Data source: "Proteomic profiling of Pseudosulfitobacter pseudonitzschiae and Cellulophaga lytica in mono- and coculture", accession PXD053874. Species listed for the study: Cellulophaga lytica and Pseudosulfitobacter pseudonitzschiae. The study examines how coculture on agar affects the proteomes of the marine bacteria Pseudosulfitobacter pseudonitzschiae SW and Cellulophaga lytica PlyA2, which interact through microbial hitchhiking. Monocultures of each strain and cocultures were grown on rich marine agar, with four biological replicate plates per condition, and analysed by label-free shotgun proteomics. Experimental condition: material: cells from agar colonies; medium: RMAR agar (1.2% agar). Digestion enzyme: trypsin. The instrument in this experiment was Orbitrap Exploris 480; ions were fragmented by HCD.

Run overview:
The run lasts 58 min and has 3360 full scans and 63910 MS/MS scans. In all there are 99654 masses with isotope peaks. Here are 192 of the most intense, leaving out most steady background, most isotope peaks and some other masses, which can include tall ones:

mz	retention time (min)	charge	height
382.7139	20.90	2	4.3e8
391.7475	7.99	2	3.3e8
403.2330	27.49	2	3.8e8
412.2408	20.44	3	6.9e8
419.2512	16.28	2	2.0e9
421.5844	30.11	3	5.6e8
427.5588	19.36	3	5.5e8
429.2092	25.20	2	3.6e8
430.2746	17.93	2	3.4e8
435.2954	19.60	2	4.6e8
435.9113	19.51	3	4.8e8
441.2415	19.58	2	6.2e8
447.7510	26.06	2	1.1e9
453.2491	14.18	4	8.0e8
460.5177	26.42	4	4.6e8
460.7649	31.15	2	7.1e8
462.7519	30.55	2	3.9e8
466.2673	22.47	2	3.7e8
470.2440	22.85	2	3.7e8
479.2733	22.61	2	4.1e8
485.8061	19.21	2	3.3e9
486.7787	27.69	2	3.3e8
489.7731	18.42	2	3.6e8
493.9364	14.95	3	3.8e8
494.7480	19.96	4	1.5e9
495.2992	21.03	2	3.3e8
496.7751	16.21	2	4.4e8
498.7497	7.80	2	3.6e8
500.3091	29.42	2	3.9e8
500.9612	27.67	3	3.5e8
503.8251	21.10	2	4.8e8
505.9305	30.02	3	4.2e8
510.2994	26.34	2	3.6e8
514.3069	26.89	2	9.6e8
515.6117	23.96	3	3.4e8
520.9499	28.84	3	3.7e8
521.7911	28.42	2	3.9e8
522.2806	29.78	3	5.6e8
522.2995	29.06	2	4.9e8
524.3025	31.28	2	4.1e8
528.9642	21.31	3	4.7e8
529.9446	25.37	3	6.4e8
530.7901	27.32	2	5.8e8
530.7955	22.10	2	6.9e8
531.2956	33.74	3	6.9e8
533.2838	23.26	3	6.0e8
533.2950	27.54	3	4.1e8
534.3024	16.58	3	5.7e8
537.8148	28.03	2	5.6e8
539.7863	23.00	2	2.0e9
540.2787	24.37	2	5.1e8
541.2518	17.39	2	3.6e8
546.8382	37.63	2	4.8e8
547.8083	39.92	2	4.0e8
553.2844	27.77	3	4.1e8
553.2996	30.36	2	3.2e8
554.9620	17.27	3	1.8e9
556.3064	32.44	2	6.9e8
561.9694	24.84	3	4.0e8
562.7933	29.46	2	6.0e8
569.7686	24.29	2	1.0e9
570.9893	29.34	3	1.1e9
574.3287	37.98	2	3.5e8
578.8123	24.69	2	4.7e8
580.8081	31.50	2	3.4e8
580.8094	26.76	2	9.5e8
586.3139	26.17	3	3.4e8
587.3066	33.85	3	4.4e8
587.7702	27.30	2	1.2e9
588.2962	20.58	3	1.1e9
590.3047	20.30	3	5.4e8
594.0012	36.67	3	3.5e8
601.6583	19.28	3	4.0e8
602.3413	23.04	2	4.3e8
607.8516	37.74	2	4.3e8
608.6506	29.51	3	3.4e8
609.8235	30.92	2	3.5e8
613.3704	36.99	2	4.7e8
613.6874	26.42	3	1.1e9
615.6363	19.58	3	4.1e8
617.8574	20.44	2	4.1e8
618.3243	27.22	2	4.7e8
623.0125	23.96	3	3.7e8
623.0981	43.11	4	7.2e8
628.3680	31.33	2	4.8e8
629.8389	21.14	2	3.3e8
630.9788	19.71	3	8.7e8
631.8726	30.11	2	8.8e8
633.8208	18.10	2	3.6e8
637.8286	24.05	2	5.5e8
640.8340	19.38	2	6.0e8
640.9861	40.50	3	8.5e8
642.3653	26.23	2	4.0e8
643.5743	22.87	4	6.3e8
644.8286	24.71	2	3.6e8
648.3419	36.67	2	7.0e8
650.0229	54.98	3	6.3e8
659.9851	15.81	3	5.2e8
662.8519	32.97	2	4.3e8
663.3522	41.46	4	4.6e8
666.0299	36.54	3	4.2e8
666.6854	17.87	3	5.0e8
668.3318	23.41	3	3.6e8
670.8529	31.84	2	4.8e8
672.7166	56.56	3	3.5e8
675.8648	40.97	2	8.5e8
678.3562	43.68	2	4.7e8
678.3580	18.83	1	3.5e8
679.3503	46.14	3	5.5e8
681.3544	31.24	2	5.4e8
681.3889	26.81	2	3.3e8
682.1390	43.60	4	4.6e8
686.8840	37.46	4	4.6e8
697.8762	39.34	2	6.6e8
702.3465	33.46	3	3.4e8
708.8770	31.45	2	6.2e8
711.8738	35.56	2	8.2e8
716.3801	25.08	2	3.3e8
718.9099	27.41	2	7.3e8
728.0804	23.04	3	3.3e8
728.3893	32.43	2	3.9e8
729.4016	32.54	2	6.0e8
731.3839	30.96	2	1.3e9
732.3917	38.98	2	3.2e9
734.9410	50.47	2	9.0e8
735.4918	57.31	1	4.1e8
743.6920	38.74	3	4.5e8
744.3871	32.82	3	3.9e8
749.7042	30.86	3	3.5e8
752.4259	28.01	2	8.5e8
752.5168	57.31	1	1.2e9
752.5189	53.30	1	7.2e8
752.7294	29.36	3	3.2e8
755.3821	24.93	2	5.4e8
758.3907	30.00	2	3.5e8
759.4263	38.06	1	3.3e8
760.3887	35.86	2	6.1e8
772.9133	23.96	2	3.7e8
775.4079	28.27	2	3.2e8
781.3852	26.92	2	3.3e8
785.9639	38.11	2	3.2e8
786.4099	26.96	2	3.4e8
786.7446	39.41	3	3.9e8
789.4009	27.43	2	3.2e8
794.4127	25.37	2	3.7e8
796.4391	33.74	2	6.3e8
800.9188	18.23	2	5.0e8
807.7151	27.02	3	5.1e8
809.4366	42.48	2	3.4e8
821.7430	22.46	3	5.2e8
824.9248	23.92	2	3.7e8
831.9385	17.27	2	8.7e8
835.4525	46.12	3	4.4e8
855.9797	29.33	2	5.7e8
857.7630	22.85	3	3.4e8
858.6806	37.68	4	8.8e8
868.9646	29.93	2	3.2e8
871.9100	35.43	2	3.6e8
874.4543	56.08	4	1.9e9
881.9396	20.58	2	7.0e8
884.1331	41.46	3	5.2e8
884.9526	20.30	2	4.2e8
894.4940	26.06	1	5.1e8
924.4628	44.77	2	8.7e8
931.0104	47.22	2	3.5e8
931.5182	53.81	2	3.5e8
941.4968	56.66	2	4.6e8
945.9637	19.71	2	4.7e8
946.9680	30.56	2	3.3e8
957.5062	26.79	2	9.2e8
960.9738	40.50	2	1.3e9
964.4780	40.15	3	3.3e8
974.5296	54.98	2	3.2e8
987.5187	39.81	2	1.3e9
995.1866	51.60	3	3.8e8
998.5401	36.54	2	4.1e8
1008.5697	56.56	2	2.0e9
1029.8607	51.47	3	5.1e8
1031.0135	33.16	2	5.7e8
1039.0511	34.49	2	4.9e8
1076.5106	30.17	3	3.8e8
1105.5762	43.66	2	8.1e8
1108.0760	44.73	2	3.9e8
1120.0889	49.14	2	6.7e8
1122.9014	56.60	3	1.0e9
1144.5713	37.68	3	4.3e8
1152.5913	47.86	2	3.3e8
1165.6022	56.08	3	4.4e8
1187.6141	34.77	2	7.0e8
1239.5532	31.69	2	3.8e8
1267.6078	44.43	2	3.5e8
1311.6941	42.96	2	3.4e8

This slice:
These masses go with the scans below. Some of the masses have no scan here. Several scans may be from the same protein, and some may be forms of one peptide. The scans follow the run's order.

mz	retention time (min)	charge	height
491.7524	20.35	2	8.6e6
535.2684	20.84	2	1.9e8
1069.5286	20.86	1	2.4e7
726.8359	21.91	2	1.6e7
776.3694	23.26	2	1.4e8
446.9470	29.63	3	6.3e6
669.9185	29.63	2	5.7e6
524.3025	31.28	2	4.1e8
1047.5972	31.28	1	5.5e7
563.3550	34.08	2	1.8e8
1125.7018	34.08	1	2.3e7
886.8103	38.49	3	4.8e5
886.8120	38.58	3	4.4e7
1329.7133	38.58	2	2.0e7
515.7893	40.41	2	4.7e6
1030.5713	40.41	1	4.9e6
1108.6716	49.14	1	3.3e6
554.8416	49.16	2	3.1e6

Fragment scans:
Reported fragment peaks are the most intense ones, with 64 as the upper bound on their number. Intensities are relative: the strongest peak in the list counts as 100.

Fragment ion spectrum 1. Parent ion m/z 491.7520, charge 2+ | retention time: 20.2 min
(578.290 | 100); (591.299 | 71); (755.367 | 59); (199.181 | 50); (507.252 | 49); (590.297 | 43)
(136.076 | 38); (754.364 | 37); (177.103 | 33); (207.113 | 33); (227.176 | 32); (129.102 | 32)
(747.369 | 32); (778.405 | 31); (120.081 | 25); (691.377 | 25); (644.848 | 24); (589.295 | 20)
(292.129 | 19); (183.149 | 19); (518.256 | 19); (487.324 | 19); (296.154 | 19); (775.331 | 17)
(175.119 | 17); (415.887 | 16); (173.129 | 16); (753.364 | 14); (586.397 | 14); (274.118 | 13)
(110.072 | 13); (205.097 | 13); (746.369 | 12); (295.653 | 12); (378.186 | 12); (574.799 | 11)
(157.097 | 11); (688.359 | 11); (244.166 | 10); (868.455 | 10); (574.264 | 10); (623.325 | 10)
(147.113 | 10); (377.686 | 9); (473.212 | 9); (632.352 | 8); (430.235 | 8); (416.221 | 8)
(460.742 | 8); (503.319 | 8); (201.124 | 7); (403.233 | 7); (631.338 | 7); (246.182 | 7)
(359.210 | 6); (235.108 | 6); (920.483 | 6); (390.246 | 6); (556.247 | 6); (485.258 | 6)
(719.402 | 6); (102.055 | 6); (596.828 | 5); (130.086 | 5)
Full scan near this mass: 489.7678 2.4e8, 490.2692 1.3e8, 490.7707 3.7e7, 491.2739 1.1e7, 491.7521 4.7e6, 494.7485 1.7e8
Matched peaks: y6 578.290, y5 507.252, a2 177.103, y8 778.405, imm(F) 120.081, y7 691.377, b3 292.129, y1 175.119, b3-H2O 274.118, b2 205.097
Leading candidate: GFSIAGSTSR [99%]

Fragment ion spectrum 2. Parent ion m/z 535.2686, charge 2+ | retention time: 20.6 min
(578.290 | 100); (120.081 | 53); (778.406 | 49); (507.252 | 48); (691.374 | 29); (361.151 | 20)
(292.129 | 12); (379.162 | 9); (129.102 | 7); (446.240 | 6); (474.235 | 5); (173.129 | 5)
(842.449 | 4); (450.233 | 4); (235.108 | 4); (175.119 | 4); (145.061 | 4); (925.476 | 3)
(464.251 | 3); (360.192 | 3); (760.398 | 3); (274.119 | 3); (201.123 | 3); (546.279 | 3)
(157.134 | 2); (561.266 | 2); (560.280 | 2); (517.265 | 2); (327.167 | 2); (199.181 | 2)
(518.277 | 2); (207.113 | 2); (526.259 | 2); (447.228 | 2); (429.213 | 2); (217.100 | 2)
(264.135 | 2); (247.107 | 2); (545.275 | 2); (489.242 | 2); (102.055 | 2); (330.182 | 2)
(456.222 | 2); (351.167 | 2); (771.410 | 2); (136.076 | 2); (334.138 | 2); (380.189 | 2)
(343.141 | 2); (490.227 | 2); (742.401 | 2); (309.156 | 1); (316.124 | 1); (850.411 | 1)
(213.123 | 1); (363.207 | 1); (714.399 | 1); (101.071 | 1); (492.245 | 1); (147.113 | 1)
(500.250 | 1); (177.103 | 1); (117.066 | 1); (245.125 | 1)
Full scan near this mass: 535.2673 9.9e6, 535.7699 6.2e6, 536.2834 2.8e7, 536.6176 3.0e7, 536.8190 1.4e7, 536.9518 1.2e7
Relative to scan 1, the neutral mass is about 87.03 Da heavier. Recurring here: that scan's y1, y5, y6, y7 and y8. Shifted by that mass: that scan's b2 to 292.129 (b3 here), b3 to 379.162 (b4 here).
Matched peaks: y6 578.290, imm(F) 120.081, y8 778.406, y5 507.252, y7 691.374, b4-H2O 361.151, b3 292.129, b4 379.162, b5-H2O 474.235, int(SI-CO) 173.129, y4 450.233, int(FS) 235.108, y1 175.119, b2 145.061, y9 925.476, a5 464.251, y8-H2O 760.398, b3-H2O 274.119, int(SI) 201.123, y6-NH3 561.266, y6-H2O 560.280, int(FS-CO) 207.113, prec-H2O^2 526.259, a3 264.135, b6-H2O 545.275, y5-H2O 489.242, a4 351.167, y5-NH3 490.227, b5 492.245, a2 117.066, y2-NH3 245.125
Leading candidate: SGFSIAGSTSR [99%]

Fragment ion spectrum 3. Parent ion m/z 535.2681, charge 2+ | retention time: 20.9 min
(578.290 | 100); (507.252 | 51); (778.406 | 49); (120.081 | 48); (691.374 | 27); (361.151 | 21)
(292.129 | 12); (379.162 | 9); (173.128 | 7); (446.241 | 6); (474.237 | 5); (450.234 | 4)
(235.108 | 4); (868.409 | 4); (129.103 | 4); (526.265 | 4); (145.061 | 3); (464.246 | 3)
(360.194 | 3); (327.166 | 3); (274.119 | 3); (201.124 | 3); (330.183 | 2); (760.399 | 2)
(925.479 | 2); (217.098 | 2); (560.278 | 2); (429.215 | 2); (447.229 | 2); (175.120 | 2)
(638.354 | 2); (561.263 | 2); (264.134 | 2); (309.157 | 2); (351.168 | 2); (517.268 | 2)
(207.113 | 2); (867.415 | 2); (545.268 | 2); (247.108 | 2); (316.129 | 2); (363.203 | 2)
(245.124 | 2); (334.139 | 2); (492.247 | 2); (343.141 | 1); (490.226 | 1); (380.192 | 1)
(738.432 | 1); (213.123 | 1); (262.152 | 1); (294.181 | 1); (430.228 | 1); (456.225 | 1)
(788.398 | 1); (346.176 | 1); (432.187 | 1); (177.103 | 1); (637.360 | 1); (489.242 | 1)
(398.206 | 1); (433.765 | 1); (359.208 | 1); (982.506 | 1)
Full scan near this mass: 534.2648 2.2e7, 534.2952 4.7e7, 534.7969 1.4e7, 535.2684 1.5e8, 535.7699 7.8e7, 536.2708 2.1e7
The same precursor as scan 2 and at about the same time. Shared peaks include scan 2's b5, y1, y4, y5, y6, y7, y8 and y9.
Matched peaks: y6 578.290, y5 507.252, y8 778.406, imm(F) 120.081, y7 691.374, b4-H2O 361.151, b3 292.129, b4 379.162, int(SI-CO) 173.128, b5-H2O 474.237, y4 450.234, int(FS) 235.108, prec-H2O^2 526.265, b2 145.061, b3-H2O 274.119, int(SI) 201.124, y8-H2O 760.399, y9 925.479, int(FS-H2O) 217.098, y6-H2O 560.278, y1 175.120, y6-NH3 561.263, a3 264.134, a4 351.168, int(FS-CO) 207.113, b6-H2O 545.268, y3 363.203, y2-NH3 245.124, b5 492.247, y5-NH3 490.226, y2 262.152, y3-NH3 346.176, y5-H2O 489.242, y10 982.506
Leading candidate: SGFSIAGSTSR [99%]

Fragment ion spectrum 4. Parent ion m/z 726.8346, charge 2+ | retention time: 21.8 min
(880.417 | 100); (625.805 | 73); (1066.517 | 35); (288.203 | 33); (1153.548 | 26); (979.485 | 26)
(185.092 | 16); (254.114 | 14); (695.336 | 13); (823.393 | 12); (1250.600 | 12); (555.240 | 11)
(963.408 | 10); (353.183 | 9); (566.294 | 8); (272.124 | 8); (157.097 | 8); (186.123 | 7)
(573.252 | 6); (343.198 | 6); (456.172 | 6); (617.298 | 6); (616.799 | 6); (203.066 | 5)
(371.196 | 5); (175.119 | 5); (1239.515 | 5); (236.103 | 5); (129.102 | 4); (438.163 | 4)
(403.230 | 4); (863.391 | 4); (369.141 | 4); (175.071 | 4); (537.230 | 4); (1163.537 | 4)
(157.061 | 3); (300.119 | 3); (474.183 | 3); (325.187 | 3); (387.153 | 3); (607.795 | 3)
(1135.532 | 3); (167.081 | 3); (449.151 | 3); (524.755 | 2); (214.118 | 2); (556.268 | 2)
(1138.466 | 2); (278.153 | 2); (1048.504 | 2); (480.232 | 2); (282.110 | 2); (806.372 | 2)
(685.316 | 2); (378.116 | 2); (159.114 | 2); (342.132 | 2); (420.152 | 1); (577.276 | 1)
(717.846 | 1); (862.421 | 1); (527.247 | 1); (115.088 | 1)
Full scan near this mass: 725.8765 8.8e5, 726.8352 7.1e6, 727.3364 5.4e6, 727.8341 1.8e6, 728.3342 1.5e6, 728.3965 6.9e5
Matched peaks: y7 880.417, y11^2 625.805, y9 1066.517, y2 288.203, y10 1153.548, y8 979.485, int(PS) 185.092, y5 695.336, y6 823.393, y11 1250.600, b6-H2O 555.240, y4 566.294, a3 272.124, int(VG) 157.097, b6 573.252, b5-H2O 456.172, y11-H2O^2 iso1 617.298, y11-H2O^2 616.799, b2 203.066, y1 175.119, int(VG-CO) 129.102, y3 403.230, y7-NH3 863.391, b4-H2O 369.141, a2 175.071, b3 300.119, b5 474.183, b4 387.153, y10-H2O 1135.532, int(PS-H2O) 167.081, y9-H2O^2 524.755, y9-H2O 1048.504, b3-H2O 282.110, y6-NH3 806.372, y10^2 577.276
Leading candidate: SDPSSVGQEYDLR [99%]

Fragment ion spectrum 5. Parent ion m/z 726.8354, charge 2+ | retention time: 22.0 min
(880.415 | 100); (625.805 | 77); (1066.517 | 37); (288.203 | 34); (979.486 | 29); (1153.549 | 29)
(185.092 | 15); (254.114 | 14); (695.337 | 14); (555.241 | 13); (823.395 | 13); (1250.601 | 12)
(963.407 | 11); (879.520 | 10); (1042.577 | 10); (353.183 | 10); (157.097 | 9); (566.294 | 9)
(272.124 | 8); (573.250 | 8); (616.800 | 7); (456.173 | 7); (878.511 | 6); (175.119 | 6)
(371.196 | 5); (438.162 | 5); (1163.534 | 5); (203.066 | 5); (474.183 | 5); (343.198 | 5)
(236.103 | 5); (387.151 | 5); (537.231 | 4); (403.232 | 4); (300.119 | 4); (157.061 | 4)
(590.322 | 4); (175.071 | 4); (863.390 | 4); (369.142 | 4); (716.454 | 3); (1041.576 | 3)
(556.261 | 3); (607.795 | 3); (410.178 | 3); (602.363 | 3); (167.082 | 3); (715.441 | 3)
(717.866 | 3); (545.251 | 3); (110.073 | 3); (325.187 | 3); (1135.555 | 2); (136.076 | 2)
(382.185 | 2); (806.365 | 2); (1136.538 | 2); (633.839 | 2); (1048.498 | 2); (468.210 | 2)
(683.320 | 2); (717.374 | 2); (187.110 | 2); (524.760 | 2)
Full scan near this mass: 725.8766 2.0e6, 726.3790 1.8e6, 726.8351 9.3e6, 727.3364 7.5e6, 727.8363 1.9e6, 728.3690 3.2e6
Same precursor as scan 4 and at about the same time. Shared peaks include scan 4's y5, y6, y7, y8, y9, y10, y11 and y11^2.
Matched peaks: y7 880.415, y11^2 625.805, y9 1066.517, y2 288.203, y8 979.486, y10 1153.549, int(PS) 185.092, y5 695.337, b6-H2O 555.241, y6 823.395, y11 1250.601, int(VG) 157.097, y4 566.294, a3 272.124, b6 573.250, y11-H2O^2 616.800, b5-H2O 456.173, y1 175.119, int(PSSV) 371.196, b2 203.066, b5 474.183, b4 387.151, y3 403.232, b3 300.119, a2 175.071, y7-NH3 863.390, b4-H2O 369.142, int(PS-H2O) 167.082, imm(Y) 136.076, y6-NH3 806.365, y9-H2O 1048.498, y12^2 683.320, y9-H2O^2 524.760
Leading candidate: SDPSSVGQEYDLR [99%]

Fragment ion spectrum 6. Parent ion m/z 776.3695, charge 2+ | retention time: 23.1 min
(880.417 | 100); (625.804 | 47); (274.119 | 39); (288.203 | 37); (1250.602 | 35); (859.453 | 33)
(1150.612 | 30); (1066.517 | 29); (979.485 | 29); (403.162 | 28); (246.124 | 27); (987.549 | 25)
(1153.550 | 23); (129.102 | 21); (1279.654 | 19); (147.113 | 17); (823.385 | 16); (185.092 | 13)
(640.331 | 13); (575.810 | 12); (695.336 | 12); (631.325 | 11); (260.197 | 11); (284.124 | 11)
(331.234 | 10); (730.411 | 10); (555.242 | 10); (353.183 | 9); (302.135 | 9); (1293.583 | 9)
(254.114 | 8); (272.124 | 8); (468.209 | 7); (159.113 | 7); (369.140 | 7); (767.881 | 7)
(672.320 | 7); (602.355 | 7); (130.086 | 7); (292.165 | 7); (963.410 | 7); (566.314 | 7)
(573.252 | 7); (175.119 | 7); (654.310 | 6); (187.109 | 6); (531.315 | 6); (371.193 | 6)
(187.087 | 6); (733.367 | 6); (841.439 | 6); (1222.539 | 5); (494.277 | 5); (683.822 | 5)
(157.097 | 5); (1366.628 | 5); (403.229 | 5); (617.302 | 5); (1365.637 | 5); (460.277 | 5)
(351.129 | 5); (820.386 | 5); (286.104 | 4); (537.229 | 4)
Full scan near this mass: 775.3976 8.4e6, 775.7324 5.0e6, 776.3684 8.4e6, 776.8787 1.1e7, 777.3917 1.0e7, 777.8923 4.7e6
Relative to scan 5, the neutral mass is about 99.07 Da heavier. Shared peaks include that scan's y3, y5, y7, y8, y9, y10, y11 and y11^2. Moved by the same mass: scan 5's b2 to 302.135 (b3 here), b5 to 573.252 (b6 here), b6 to 672.320 (b7 here).
Matched peaks: y7 880.417, y11^2 625.804, y2 288.203, y11 1250.602, y9 1066.517, y8 979.485, y10 1153.550, int(VG-CO) 129.102, int(PS) 185.092, y5 695.336, b3-H2O 284.124, b6-H2O 555.242, b3 302.135, int(PSS-H2O) 254.114, int(PSS) 272.124, b5-H2O 468.209, a2 159.113, b7 672.320, b6 573.252, y1 175.119, b7-H2O 654.310, b2 187.109, int(PSSV) 371.193, int(VG) 157.097, y3 403.229, y12 1365.637
Leading candidate: VSDPSSVGQEYDLR [99%]

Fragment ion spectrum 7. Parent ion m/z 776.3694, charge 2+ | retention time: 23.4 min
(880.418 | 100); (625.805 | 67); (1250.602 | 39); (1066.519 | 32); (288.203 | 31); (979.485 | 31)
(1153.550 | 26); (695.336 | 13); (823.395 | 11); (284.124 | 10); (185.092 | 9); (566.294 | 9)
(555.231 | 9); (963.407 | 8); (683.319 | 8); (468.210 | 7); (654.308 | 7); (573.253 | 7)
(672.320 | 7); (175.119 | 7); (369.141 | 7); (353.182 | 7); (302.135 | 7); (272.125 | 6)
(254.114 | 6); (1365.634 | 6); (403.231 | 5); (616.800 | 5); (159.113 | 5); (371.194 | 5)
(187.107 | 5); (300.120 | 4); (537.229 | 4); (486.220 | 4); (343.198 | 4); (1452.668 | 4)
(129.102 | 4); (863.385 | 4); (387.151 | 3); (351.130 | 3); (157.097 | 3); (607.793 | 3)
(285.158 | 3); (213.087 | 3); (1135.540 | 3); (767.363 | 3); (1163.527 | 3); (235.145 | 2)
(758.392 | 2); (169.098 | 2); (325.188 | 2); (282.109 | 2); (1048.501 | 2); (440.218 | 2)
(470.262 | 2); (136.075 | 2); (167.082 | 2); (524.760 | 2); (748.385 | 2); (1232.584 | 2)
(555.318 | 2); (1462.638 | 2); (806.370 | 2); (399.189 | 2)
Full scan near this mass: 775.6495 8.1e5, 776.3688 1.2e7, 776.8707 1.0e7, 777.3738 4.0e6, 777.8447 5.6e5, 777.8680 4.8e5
The same precursor as scan 6 and at about the same time. Recurring here: that scan's y5, y7, y8, y9, y10, y11, y11^2 and y12.
Matched peaks: y7 880.418, y11^2 625.805, y11 1250.602, y9 1066.519, y2 288.203, y8 979.485, y10 1153.550, y5 695.336, y6 823.395, b3-H2O 284.124, int(PS) 185.092, y4 566.294, y12^2 683.319, b5-H2O 468.210, b7-H2O 654.308, b6 573.253, b7 672.320, y1 175.119, b3 302.135, int(PSS) 272.125, int(PSS-H2O) 254.114, y12 1365.634, y3 403.231, y11-H2O^2 616.800, a2 159.113, a4 371.194, b2 187.107, int(SDP) 300.120, b5 486.220, y13 1452.668, int(VG-CO) 129.102, y7-NH3 863.385, int(SDPS) 387.151, int(VG) 157.097, int(VGQ) 285.158, int(DP) 213.087, y10-H2O 1135.540, prec-H2O^2 767.363, b2-H2O 169.098, int(SDP-H2O) 282.109, y9-H2O 1048.501, imm(Y) 136.075, int(PS-H2O) 167.082, y9-H2O^2 524.760, y11-H2O 1232.584, y6-NH3 806.370, b4 399.189
Leading candidate: VSDPSSVGQEYDLR [99%]

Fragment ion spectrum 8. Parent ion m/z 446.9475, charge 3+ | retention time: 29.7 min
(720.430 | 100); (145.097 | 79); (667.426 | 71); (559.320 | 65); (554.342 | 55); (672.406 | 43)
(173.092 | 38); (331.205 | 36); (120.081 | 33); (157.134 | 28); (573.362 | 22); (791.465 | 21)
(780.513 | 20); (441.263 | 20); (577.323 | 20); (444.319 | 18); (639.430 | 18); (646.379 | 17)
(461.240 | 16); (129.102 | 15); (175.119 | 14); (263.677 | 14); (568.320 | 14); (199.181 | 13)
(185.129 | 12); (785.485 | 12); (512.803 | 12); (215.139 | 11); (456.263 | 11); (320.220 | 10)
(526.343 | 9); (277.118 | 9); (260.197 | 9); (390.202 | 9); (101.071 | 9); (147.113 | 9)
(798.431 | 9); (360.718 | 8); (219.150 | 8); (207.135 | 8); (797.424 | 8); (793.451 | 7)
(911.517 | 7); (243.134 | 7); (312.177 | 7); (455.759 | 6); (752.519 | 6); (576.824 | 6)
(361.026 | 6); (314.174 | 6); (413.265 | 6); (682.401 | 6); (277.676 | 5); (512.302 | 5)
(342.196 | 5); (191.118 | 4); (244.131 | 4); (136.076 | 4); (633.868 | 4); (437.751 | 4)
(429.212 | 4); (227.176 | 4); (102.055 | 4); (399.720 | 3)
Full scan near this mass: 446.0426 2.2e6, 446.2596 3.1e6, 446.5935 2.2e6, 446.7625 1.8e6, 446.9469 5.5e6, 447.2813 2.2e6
Matched peaks: b6 667.426, y5 559.320, b5 554.342, y6 672.406, y3 331.205, b7 780.513, b4 441.263, a6 639.430, y1 175.119, y7 785.485, a5 526.343, imm(Q) 101.071, a7 752.519, a4 413.265, b5^2 277.676, y4-NH3 429.212
Leading candidate: GRQVLIIIDGVR [99%]
Probably mixed in: TAFEIALK [z=2] - y1 147.113, b2 173.092, y2 260.197, y4 444.319, y5 573.362, y6 720.430, y7 791.465

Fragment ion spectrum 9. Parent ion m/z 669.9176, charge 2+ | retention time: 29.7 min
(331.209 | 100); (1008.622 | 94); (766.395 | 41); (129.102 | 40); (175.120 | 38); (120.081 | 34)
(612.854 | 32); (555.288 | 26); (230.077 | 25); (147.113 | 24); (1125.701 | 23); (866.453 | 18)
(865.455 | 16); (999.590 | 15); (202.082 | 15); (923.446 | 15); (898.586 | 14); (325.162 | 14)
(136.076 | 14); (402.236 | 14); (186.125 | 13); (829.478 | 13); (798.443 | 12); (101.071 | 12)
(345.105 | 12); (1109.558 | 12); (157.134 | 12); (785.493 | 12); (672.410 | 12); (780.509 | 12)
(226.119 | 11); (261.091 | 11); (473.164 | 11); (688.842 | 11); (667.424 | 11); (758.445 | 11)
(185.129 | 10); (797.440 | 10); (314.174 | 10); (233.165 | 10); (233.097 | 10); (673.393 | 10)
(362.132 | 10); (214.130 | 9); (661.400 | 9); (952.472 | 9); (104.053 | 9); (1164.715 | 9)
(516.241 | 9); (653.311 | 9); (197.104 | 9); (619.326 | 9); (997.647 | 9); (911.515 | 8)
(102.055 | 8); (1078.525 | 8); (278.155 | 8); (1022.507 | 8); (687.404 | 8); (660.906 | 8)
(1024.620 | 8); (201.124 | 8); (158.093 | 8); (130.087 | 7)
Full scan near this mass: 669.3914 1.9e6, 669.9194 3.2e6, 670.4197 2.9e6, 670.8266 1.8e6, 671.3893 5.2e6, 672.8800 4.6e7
Same neutral mass as scan 8, in a different charge state and at about the same time. The peaks in common include scan 8's b6, b7, y1, y3, y6 and y7.
Matched peaks: y3 331.209, b9 1008.622, y1 175.120, y10 1125.701, y8 898.586, b3-NH3 325.162, imm(Q) 101.071, y7 785.493, y6 672.410, b7 780.509, b6 667.424, b2 214.130, prec-NH3^2 661.400, b11 1164.715, b2-NH3 197.104, y9 997.647, prec-H2O^2 660.906, y1-NH3 158.093
Leading candidate: GRQVLIIIDGVR [99%]

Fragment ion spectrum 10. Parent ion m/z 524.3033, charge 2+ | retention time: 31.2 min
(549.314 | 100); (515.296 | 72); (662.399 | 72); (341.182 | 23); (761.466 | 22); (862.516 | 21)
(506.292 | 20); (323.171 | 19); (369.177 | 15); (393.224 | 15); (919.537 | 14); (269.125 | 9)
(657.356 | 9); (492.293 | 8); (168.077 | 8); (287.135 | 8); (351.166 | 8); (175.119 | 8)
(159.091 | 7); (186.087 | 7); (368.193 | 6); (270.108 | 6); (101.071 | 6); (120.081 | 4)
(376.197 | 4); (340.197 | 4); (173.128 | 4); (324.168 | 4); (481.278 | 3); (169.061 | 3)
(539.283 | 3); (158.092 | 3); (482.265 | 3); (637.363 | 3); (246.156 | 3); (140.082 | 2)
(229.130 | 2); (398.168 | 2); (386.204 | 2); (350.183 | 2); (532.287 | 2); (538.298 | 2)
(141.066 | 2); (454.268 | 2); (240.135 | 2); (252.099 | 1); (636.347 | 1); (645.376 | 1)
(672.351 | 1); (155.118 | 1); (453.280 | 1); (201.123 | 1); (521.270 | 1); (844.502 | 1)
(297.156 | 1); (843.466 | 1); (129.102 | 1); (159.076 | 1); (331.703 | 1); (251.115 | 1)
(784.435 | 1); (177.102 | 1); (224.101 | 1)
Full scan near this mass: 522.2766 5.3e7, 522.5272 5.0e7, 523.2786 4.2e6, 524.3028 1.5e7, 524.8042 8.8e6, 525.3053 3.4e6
Matched peaks: y5 549.314, prec-H2O^2 515.296, y6 662.399, y7 761.466, y8 862.516, b4-NH3 369.177, y3 393.224, y9 919.537, b3-H2O 269.125, y4 492.293, b2-H2O 168.077, b3 287.135, y1 175.119, b2 186.087, b4-H2O 368.193, b3-NH3 270.108, a1 101.071, imm(F) 120.081, y3-NH3 376.197, int(TV-CO) 173.128, b5-H2O 481.278, b2-NH3 169.061, b6-NH3 539.283, a2 158.092, b5-NH3 482.265, b7-H2O 637.363, y2 246.156, y2-NH3 229.130, b4 386.204, y5-NH3 532.287, b6-H2O 538.298, int(GT-H2O) 141.066, y6-NH3 645.376, int(TV) 201.123, y8-H2O 844.502, int(GT) 159.076, y6^2 331.703, b8-H2O 784.435
Leading candidate: QGTVLGVFAR [99%]

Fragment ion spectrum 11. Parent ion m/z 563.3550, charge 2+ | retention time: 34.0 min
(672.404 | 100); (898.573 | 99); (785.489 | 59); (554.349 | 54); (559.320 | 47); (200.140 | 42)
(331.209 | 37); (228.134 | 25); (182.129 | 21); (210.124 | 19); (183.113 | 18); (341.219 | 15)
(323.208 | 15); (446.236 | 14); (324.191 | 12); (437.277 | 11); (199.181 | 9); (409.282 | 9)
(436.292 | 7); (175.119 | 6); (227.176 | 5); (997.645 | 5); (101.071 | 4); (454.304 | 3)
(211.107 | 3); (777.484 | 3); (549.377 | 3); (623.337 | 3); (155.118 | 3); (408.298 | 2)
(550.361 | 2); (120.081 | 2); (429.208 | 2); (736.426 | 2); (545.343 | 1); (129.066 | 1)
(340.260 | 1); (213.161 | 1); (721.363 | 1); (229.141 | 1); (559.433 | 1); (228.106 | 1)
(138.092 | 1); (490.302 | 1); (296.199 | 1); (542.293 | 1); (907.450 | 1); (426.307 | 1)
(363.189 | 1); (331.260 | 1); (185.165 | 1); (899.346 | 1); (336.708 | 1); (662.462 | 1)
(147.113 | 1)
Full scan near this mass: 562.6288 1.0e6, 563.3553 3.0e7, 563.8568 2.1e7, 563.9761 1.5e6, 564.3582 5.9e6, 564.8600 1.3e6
Relative to scan 9, this peptide measures about 213.13 Da lighter. The peaks in common include scan 9's y1, y3, y6, y7, y8 and y9. Moved by the same mass: that scan's b6 to 454.304 (b4 here).
Matched peaks: y6 672.404, y8 898.573, y7 785.489, prec-H2O^2 554.349, y5 559.320, a2 200.140, y3 331.209, b2 228.134, b2-H2O 210.124, b3 341.219, b3-H2O 323.208, y4 446.236, b3-NH3 324.191, b4-NH3 437.277, int(LI-CO) 199.181, b4-H2O 436.292, y1 175.119, int(LI) 227.176, y9 997.645, a1 101.071, b4 454.304, b2-NH3 211.107, b7-H2O 777.484, b5-H2O 549.377, b5-NH3 550.361, y4-NH3 429.208, int(LII) 340.260, int(VL) 213.161, y5-NH3 542.293, a4 426.307, int(VL-CO) 185.165, y6^2 336.708, b6-H2O 662.462
Leading candidate: QVLIIIDGVR [99%]

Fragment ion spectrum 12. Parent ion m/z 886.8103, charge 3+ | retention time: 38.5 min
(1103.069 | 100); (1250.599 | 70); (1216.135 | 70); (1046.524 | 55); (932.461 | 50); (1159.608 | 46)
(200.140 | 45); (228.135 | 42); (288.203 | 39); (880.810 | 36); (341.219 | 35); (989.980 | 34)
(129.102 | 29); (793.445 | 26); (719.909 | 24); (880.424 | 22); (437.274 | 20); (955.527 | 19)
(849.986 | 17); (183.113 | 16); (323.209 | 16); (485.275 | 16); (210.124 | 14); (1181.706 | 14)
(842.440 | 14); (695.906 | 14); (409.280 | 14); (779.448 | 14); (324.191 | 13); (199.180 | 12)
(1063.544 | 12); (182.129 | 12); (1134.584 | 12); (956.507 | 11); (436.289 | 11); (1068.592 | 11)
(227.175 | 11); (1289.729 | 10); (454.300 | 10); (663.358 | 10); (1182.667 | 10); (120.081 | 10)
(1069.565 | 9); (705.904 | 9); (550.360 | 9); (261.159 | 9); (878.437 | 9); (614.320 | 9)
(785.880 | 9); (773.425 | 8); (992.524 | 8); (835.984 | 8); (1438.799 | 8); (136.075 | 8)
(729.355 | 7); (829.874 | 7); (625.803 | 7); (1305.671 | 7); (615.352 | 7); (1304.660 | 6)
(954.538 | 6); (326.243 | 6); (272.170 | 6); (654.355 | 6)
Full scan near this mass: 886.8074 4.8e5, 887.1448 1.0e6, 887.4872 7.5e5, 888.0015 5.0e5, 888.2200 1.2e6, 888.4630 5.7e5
Compared with scan 6, this peptide measures about 1106.68 Da heavier. The peaks in common include that scan's y2, y7, y11 and y11^2.
Matched peaks: y20^2 1103.069, y11 1250.599, y22^2 1216.135, y19^2 1046.524, y17^2 932.461, y21^2 1159.608, a2 200.140, b2 228.135, y2 288.203, prec-H2O^3 880.810, b3 341.219, y18^2 989.980, y7 880.424, b4-NH3 437.274, b3-H2O 323.209, b2-H2O 210.124, b13-H2O^2 695.906, b3-NH3 324.191, int(LI-CO) 199.180, b4-H2O 436.289, int(LI) 227.175, b4 454.300, b5-NH3 550.360, imm(Y) 136.075, y11^2 625.803, int(VLI) 326.243
Leading candidate: QVLIIIDGVRVSDPSSVGQEYDLR [90%]

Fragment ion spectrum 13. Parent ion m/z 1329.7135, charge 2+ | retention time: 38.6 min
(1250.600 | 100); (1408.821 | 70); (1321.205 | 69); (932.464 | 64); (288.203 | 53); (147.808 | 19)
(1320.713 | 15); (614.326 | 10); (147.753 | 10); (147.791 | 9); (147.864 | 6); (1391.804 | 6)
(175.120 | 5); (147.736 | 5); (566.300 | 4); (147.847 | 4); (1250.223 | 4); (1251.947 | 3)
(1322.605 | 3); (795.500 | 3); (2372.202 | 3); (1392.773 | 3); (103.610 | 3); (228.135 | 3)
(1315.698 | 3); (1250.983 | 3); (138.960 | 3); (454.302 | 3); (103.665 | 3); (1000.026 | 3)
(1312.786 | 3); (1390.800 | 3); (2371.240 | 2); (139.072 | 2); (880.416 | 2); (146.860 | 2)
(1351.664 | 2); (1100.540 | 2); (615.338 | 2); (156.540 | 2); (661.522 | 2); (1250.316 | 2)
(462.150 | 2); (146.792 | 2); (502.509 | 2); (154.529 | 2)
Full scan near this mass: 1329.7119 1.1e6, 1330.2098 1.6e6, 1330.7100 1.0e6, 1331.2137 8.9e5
The same neutral mass as scan 12, at another charge and at about the same time. Recurring here: scan 12's b2, b4, y2, y7, y11 and y17^2.
Matched peaks: y11 1250.600, b13 1408.821, prec-NH3^2 1321.205, y17^2 932.464, y2 288.203, prec-H2O^2 1320.713, b13-NH3 1391.804, y1 175.120, y4 566.300, b7 795.500, b2 228.135, b4 454.302, b13-H2O 1390.800, b22 2371.240, y7 880.416
Leading candidate: QVLIIIDGVRVSDPSSVGQEYDLR [90%]

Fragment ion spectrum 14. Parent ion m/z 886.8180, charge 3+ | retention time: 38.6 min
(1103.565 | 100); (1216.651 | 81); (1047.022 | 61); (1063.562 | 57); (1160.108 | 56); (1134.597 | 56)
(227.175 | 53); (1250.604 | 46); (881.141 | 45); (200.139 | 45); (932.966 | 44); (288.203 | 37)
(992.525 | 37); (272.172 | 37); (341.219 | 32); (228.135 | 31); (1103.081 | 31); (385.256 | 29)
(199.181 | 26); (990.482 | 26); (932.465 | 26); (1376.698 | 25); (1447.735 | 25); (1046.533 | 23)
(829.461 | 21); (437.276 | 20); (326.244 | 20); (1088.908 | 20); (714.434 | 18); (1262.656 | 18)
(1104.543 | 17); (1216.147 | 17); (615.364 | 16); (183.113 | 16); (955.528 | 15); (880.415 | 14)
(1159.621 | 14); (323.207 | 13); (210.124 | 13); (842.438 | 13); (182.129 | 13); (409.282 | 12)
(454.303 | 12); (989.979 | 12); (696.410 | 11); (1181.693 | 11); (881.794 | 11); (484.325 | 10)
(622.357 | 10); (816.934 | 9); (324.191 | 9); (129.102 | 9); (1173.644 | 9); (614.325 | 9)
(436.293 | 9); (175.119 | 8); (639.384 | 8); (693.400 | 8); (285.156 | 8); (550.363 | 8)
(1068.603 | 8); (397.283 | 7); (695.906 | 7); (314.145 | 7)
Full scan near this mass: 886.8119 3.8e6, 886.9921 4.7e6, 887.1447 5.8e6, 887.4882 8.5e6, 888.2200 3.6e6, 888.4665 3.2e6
Same neutral mass as scan 13, in a different charge state and at about the same time. Shared peaks include scan 13's b2, b4, y1, y2, y7, y11 and y17^2.
Matched peaks: y11 1250.604, prec-NH3^3 881.141, a2 200.139, y17^2 iso1 932.966, y2 288.203, b3 341.219, b2 228.135, y18^2 iso1 990.482, y17^2 932.465, b4-NH3 437.276, int(VLI) 326.244, y22^2 1216.147, y7 880.415, b3-H2O 323.207, b2-H2O 210.124, b4 454.303, y18^2 989.979, b13-H2O^2 iso1 696.410, b3-NH3 324.191, b4-H2O 436.293, y1 175.119, int(VGQ) 285.156, b5-NH3 550.363, b13-H2O^2 695.906
Leading candidate: QVLIIIDGVRVSDPSSVGQEYDLR [90%]

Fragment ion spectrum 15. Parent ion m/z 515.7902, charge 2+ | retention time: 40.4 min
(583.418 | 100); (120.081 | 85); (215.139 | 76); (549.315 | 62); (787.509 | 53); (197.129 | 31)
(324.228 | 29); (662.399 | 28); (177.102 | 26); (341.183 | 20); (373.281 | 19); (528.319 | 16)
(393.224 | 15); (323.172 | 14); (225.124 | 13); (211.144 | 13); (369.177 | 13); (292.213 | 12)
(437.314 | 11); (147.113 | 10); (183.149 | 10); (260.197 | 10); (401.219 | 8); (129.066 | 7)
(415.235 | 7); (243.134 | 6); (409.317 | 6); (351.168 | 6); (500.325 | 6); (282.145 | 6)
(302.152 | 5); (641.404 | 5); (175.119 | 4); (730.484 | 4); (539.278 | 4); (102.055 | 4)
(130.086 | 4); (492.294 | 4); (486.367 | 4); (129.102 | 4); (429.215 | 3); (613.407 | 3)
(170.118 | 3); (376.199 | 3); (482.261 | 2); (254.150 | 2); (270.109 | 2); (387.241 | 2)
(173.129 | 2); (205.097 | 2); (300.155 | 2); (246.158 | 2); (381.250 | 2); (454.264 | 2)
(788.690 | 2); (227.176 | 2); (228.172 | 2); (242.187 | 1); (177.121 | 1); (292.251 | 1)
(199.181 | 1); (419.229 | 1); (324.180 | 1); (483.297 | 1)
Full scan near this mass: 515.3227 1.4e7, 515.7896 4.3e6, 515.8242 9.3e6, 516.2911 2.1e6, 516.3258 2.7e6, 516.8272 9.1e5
Against scan 10, this peptide measures about 17.03 Da lighter. Shared peaks include that scan's y1, y2, y3, y4, y5 and y6. Moved by the same mass: that scan's b3 to 270.109, b4 to 369.177.
Matched peaks: imm(F) 120.081, y5 549.315, y6 662.399, a4 341.183, y3 393.224, b4 369.177, b4-H2O 351.168, y1 175.119, b6 539.278, y4 492.294, y3-NH3 376.199, b5 482.261, b3 270.109, y2 246.158, a5 454.264
Leading candidate: [-17.0265]-QGTVLGVFAR [99%]
Probably mixed in: EIGFPILIK [z=2] - y1 147.113, b2 243.134, y2 260.197, b3 300.155, y3 373.281, y4 486.367, y5 583.418, y6 730.484, y7 787.509

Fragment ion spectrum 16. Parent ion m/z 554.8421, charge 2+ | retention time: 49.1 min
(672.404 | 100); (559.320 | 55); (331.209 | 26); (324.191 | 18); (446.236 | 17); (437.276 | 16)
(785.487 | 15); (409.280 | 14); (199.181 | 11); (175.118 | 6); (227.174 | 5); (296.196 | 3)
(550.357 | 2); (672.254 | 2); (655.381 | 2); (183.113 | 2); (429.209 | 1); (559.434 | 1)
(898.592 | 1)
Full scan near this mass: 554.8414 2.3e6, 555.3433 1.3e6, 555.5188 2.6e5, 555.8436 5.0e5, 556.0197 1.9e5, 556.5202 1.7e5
Against scan 11, this peptide measures about 17.03 Da lighter. The peaks in common include that scan's y1, y3, y4, y5, y6 and y7. Moved by the same mass: that scan's b3 to 324.191, b4 to 437.276.
Matched peaks: y6 672.404, y5 559.320, y3 331.209, b3 324.191, y4 446.236, b4 437.276, y7 785.487, a4 409.280, int(LI-CO) 199.181, y1 175.118, int(LI) 227.174, a3 296.196, b5 550.357, y6-NH3 655.381, a2 183.113, y4-NH3 429.209
Leading candidate: [-17.0265]-QVLIIIDGVR [99%]

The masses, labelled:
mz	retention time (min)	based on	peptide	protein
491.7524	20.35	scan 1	GFSIAGSTSR	TonB-dependent receptor plug (F0RGG3)
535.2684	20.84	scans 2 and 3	SGFSIAGSTSR	TonB-dependent receptor plug (F0RGG3)
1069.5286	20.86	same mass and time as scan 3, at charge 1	SGFSIAGSTSR	TonB-dependent receptor plug (F0RGG3)
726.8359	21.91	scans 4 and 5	SDPSSVGQEYDLR	TonB-dependent receptor plug (F0RGG3)
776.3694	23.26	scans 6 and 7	VSDPSSVGQEYDLR	TonB-dependent receptor plug (F0RGG3)
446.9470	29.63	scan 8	GRQVLIIIDGVR	TonB-dependent receptor plug (F0RGG3)
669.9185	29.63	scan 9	GRQVLIIIDGVR	TonB-dependent receptor plug (F0RGG3)
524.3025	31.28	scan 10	QGTVLGVFAR	TonB-dependent receptor plug (F0RGG3)
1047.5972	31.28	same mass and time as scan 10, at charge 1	QGTVLGVFAR	TonB-dependent receptor plug (F0RGG3)
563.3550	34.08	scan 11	QVLIIIDGVR	TonB-dependent receptor plug (F0RGG3)
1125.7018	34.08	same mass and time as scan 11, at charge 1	QVLIIIDGVR	TonB-dependent receptor plug (F0RGG3)
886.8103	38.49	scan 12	QVLIIIDGVRVSDPSSVGQEYDLR	TonB-dependent receptor plug (F0RGG3)
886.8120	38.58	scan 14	QVLIIIDGVRVSDPSSVGQEYDLR	TonB-dependent receptor plug (F0RGG3)
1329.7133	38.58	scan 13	QVLIIIDGVRVSDPSSVGQEYDLR	TonB-dependent receptor plug (F0RGG3)
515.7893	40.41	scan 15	[-17.0265]-QGTVLGVFAR	TonB-dependent receptor plug (F0RGG3)
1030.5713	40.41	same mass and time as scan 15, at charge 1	[-17.0265]-QGTVLGVFAR	TonB-dependent receptor plug (F0RGG3)
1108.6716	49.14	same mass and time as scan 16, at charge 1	[-17.0265]-QVLIIIDGVR	TonB-dependent receptor plug (F0RGG3)
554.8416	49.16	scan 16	[-17.0265]-QVLIIIDGVR	TonB-dependent receptor plug (F0RGG3)

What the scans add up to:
- Scans 1, 2, 3, 4, 5, 6, 7, 8, 9, 10, 11, 12, 13, 14, 15 and 16: 8 peptides of TonB-dependent receptor plug (Celly_0153, F0RGG3). These scans cover residues 77-97 and 101-126 of its 621 residues.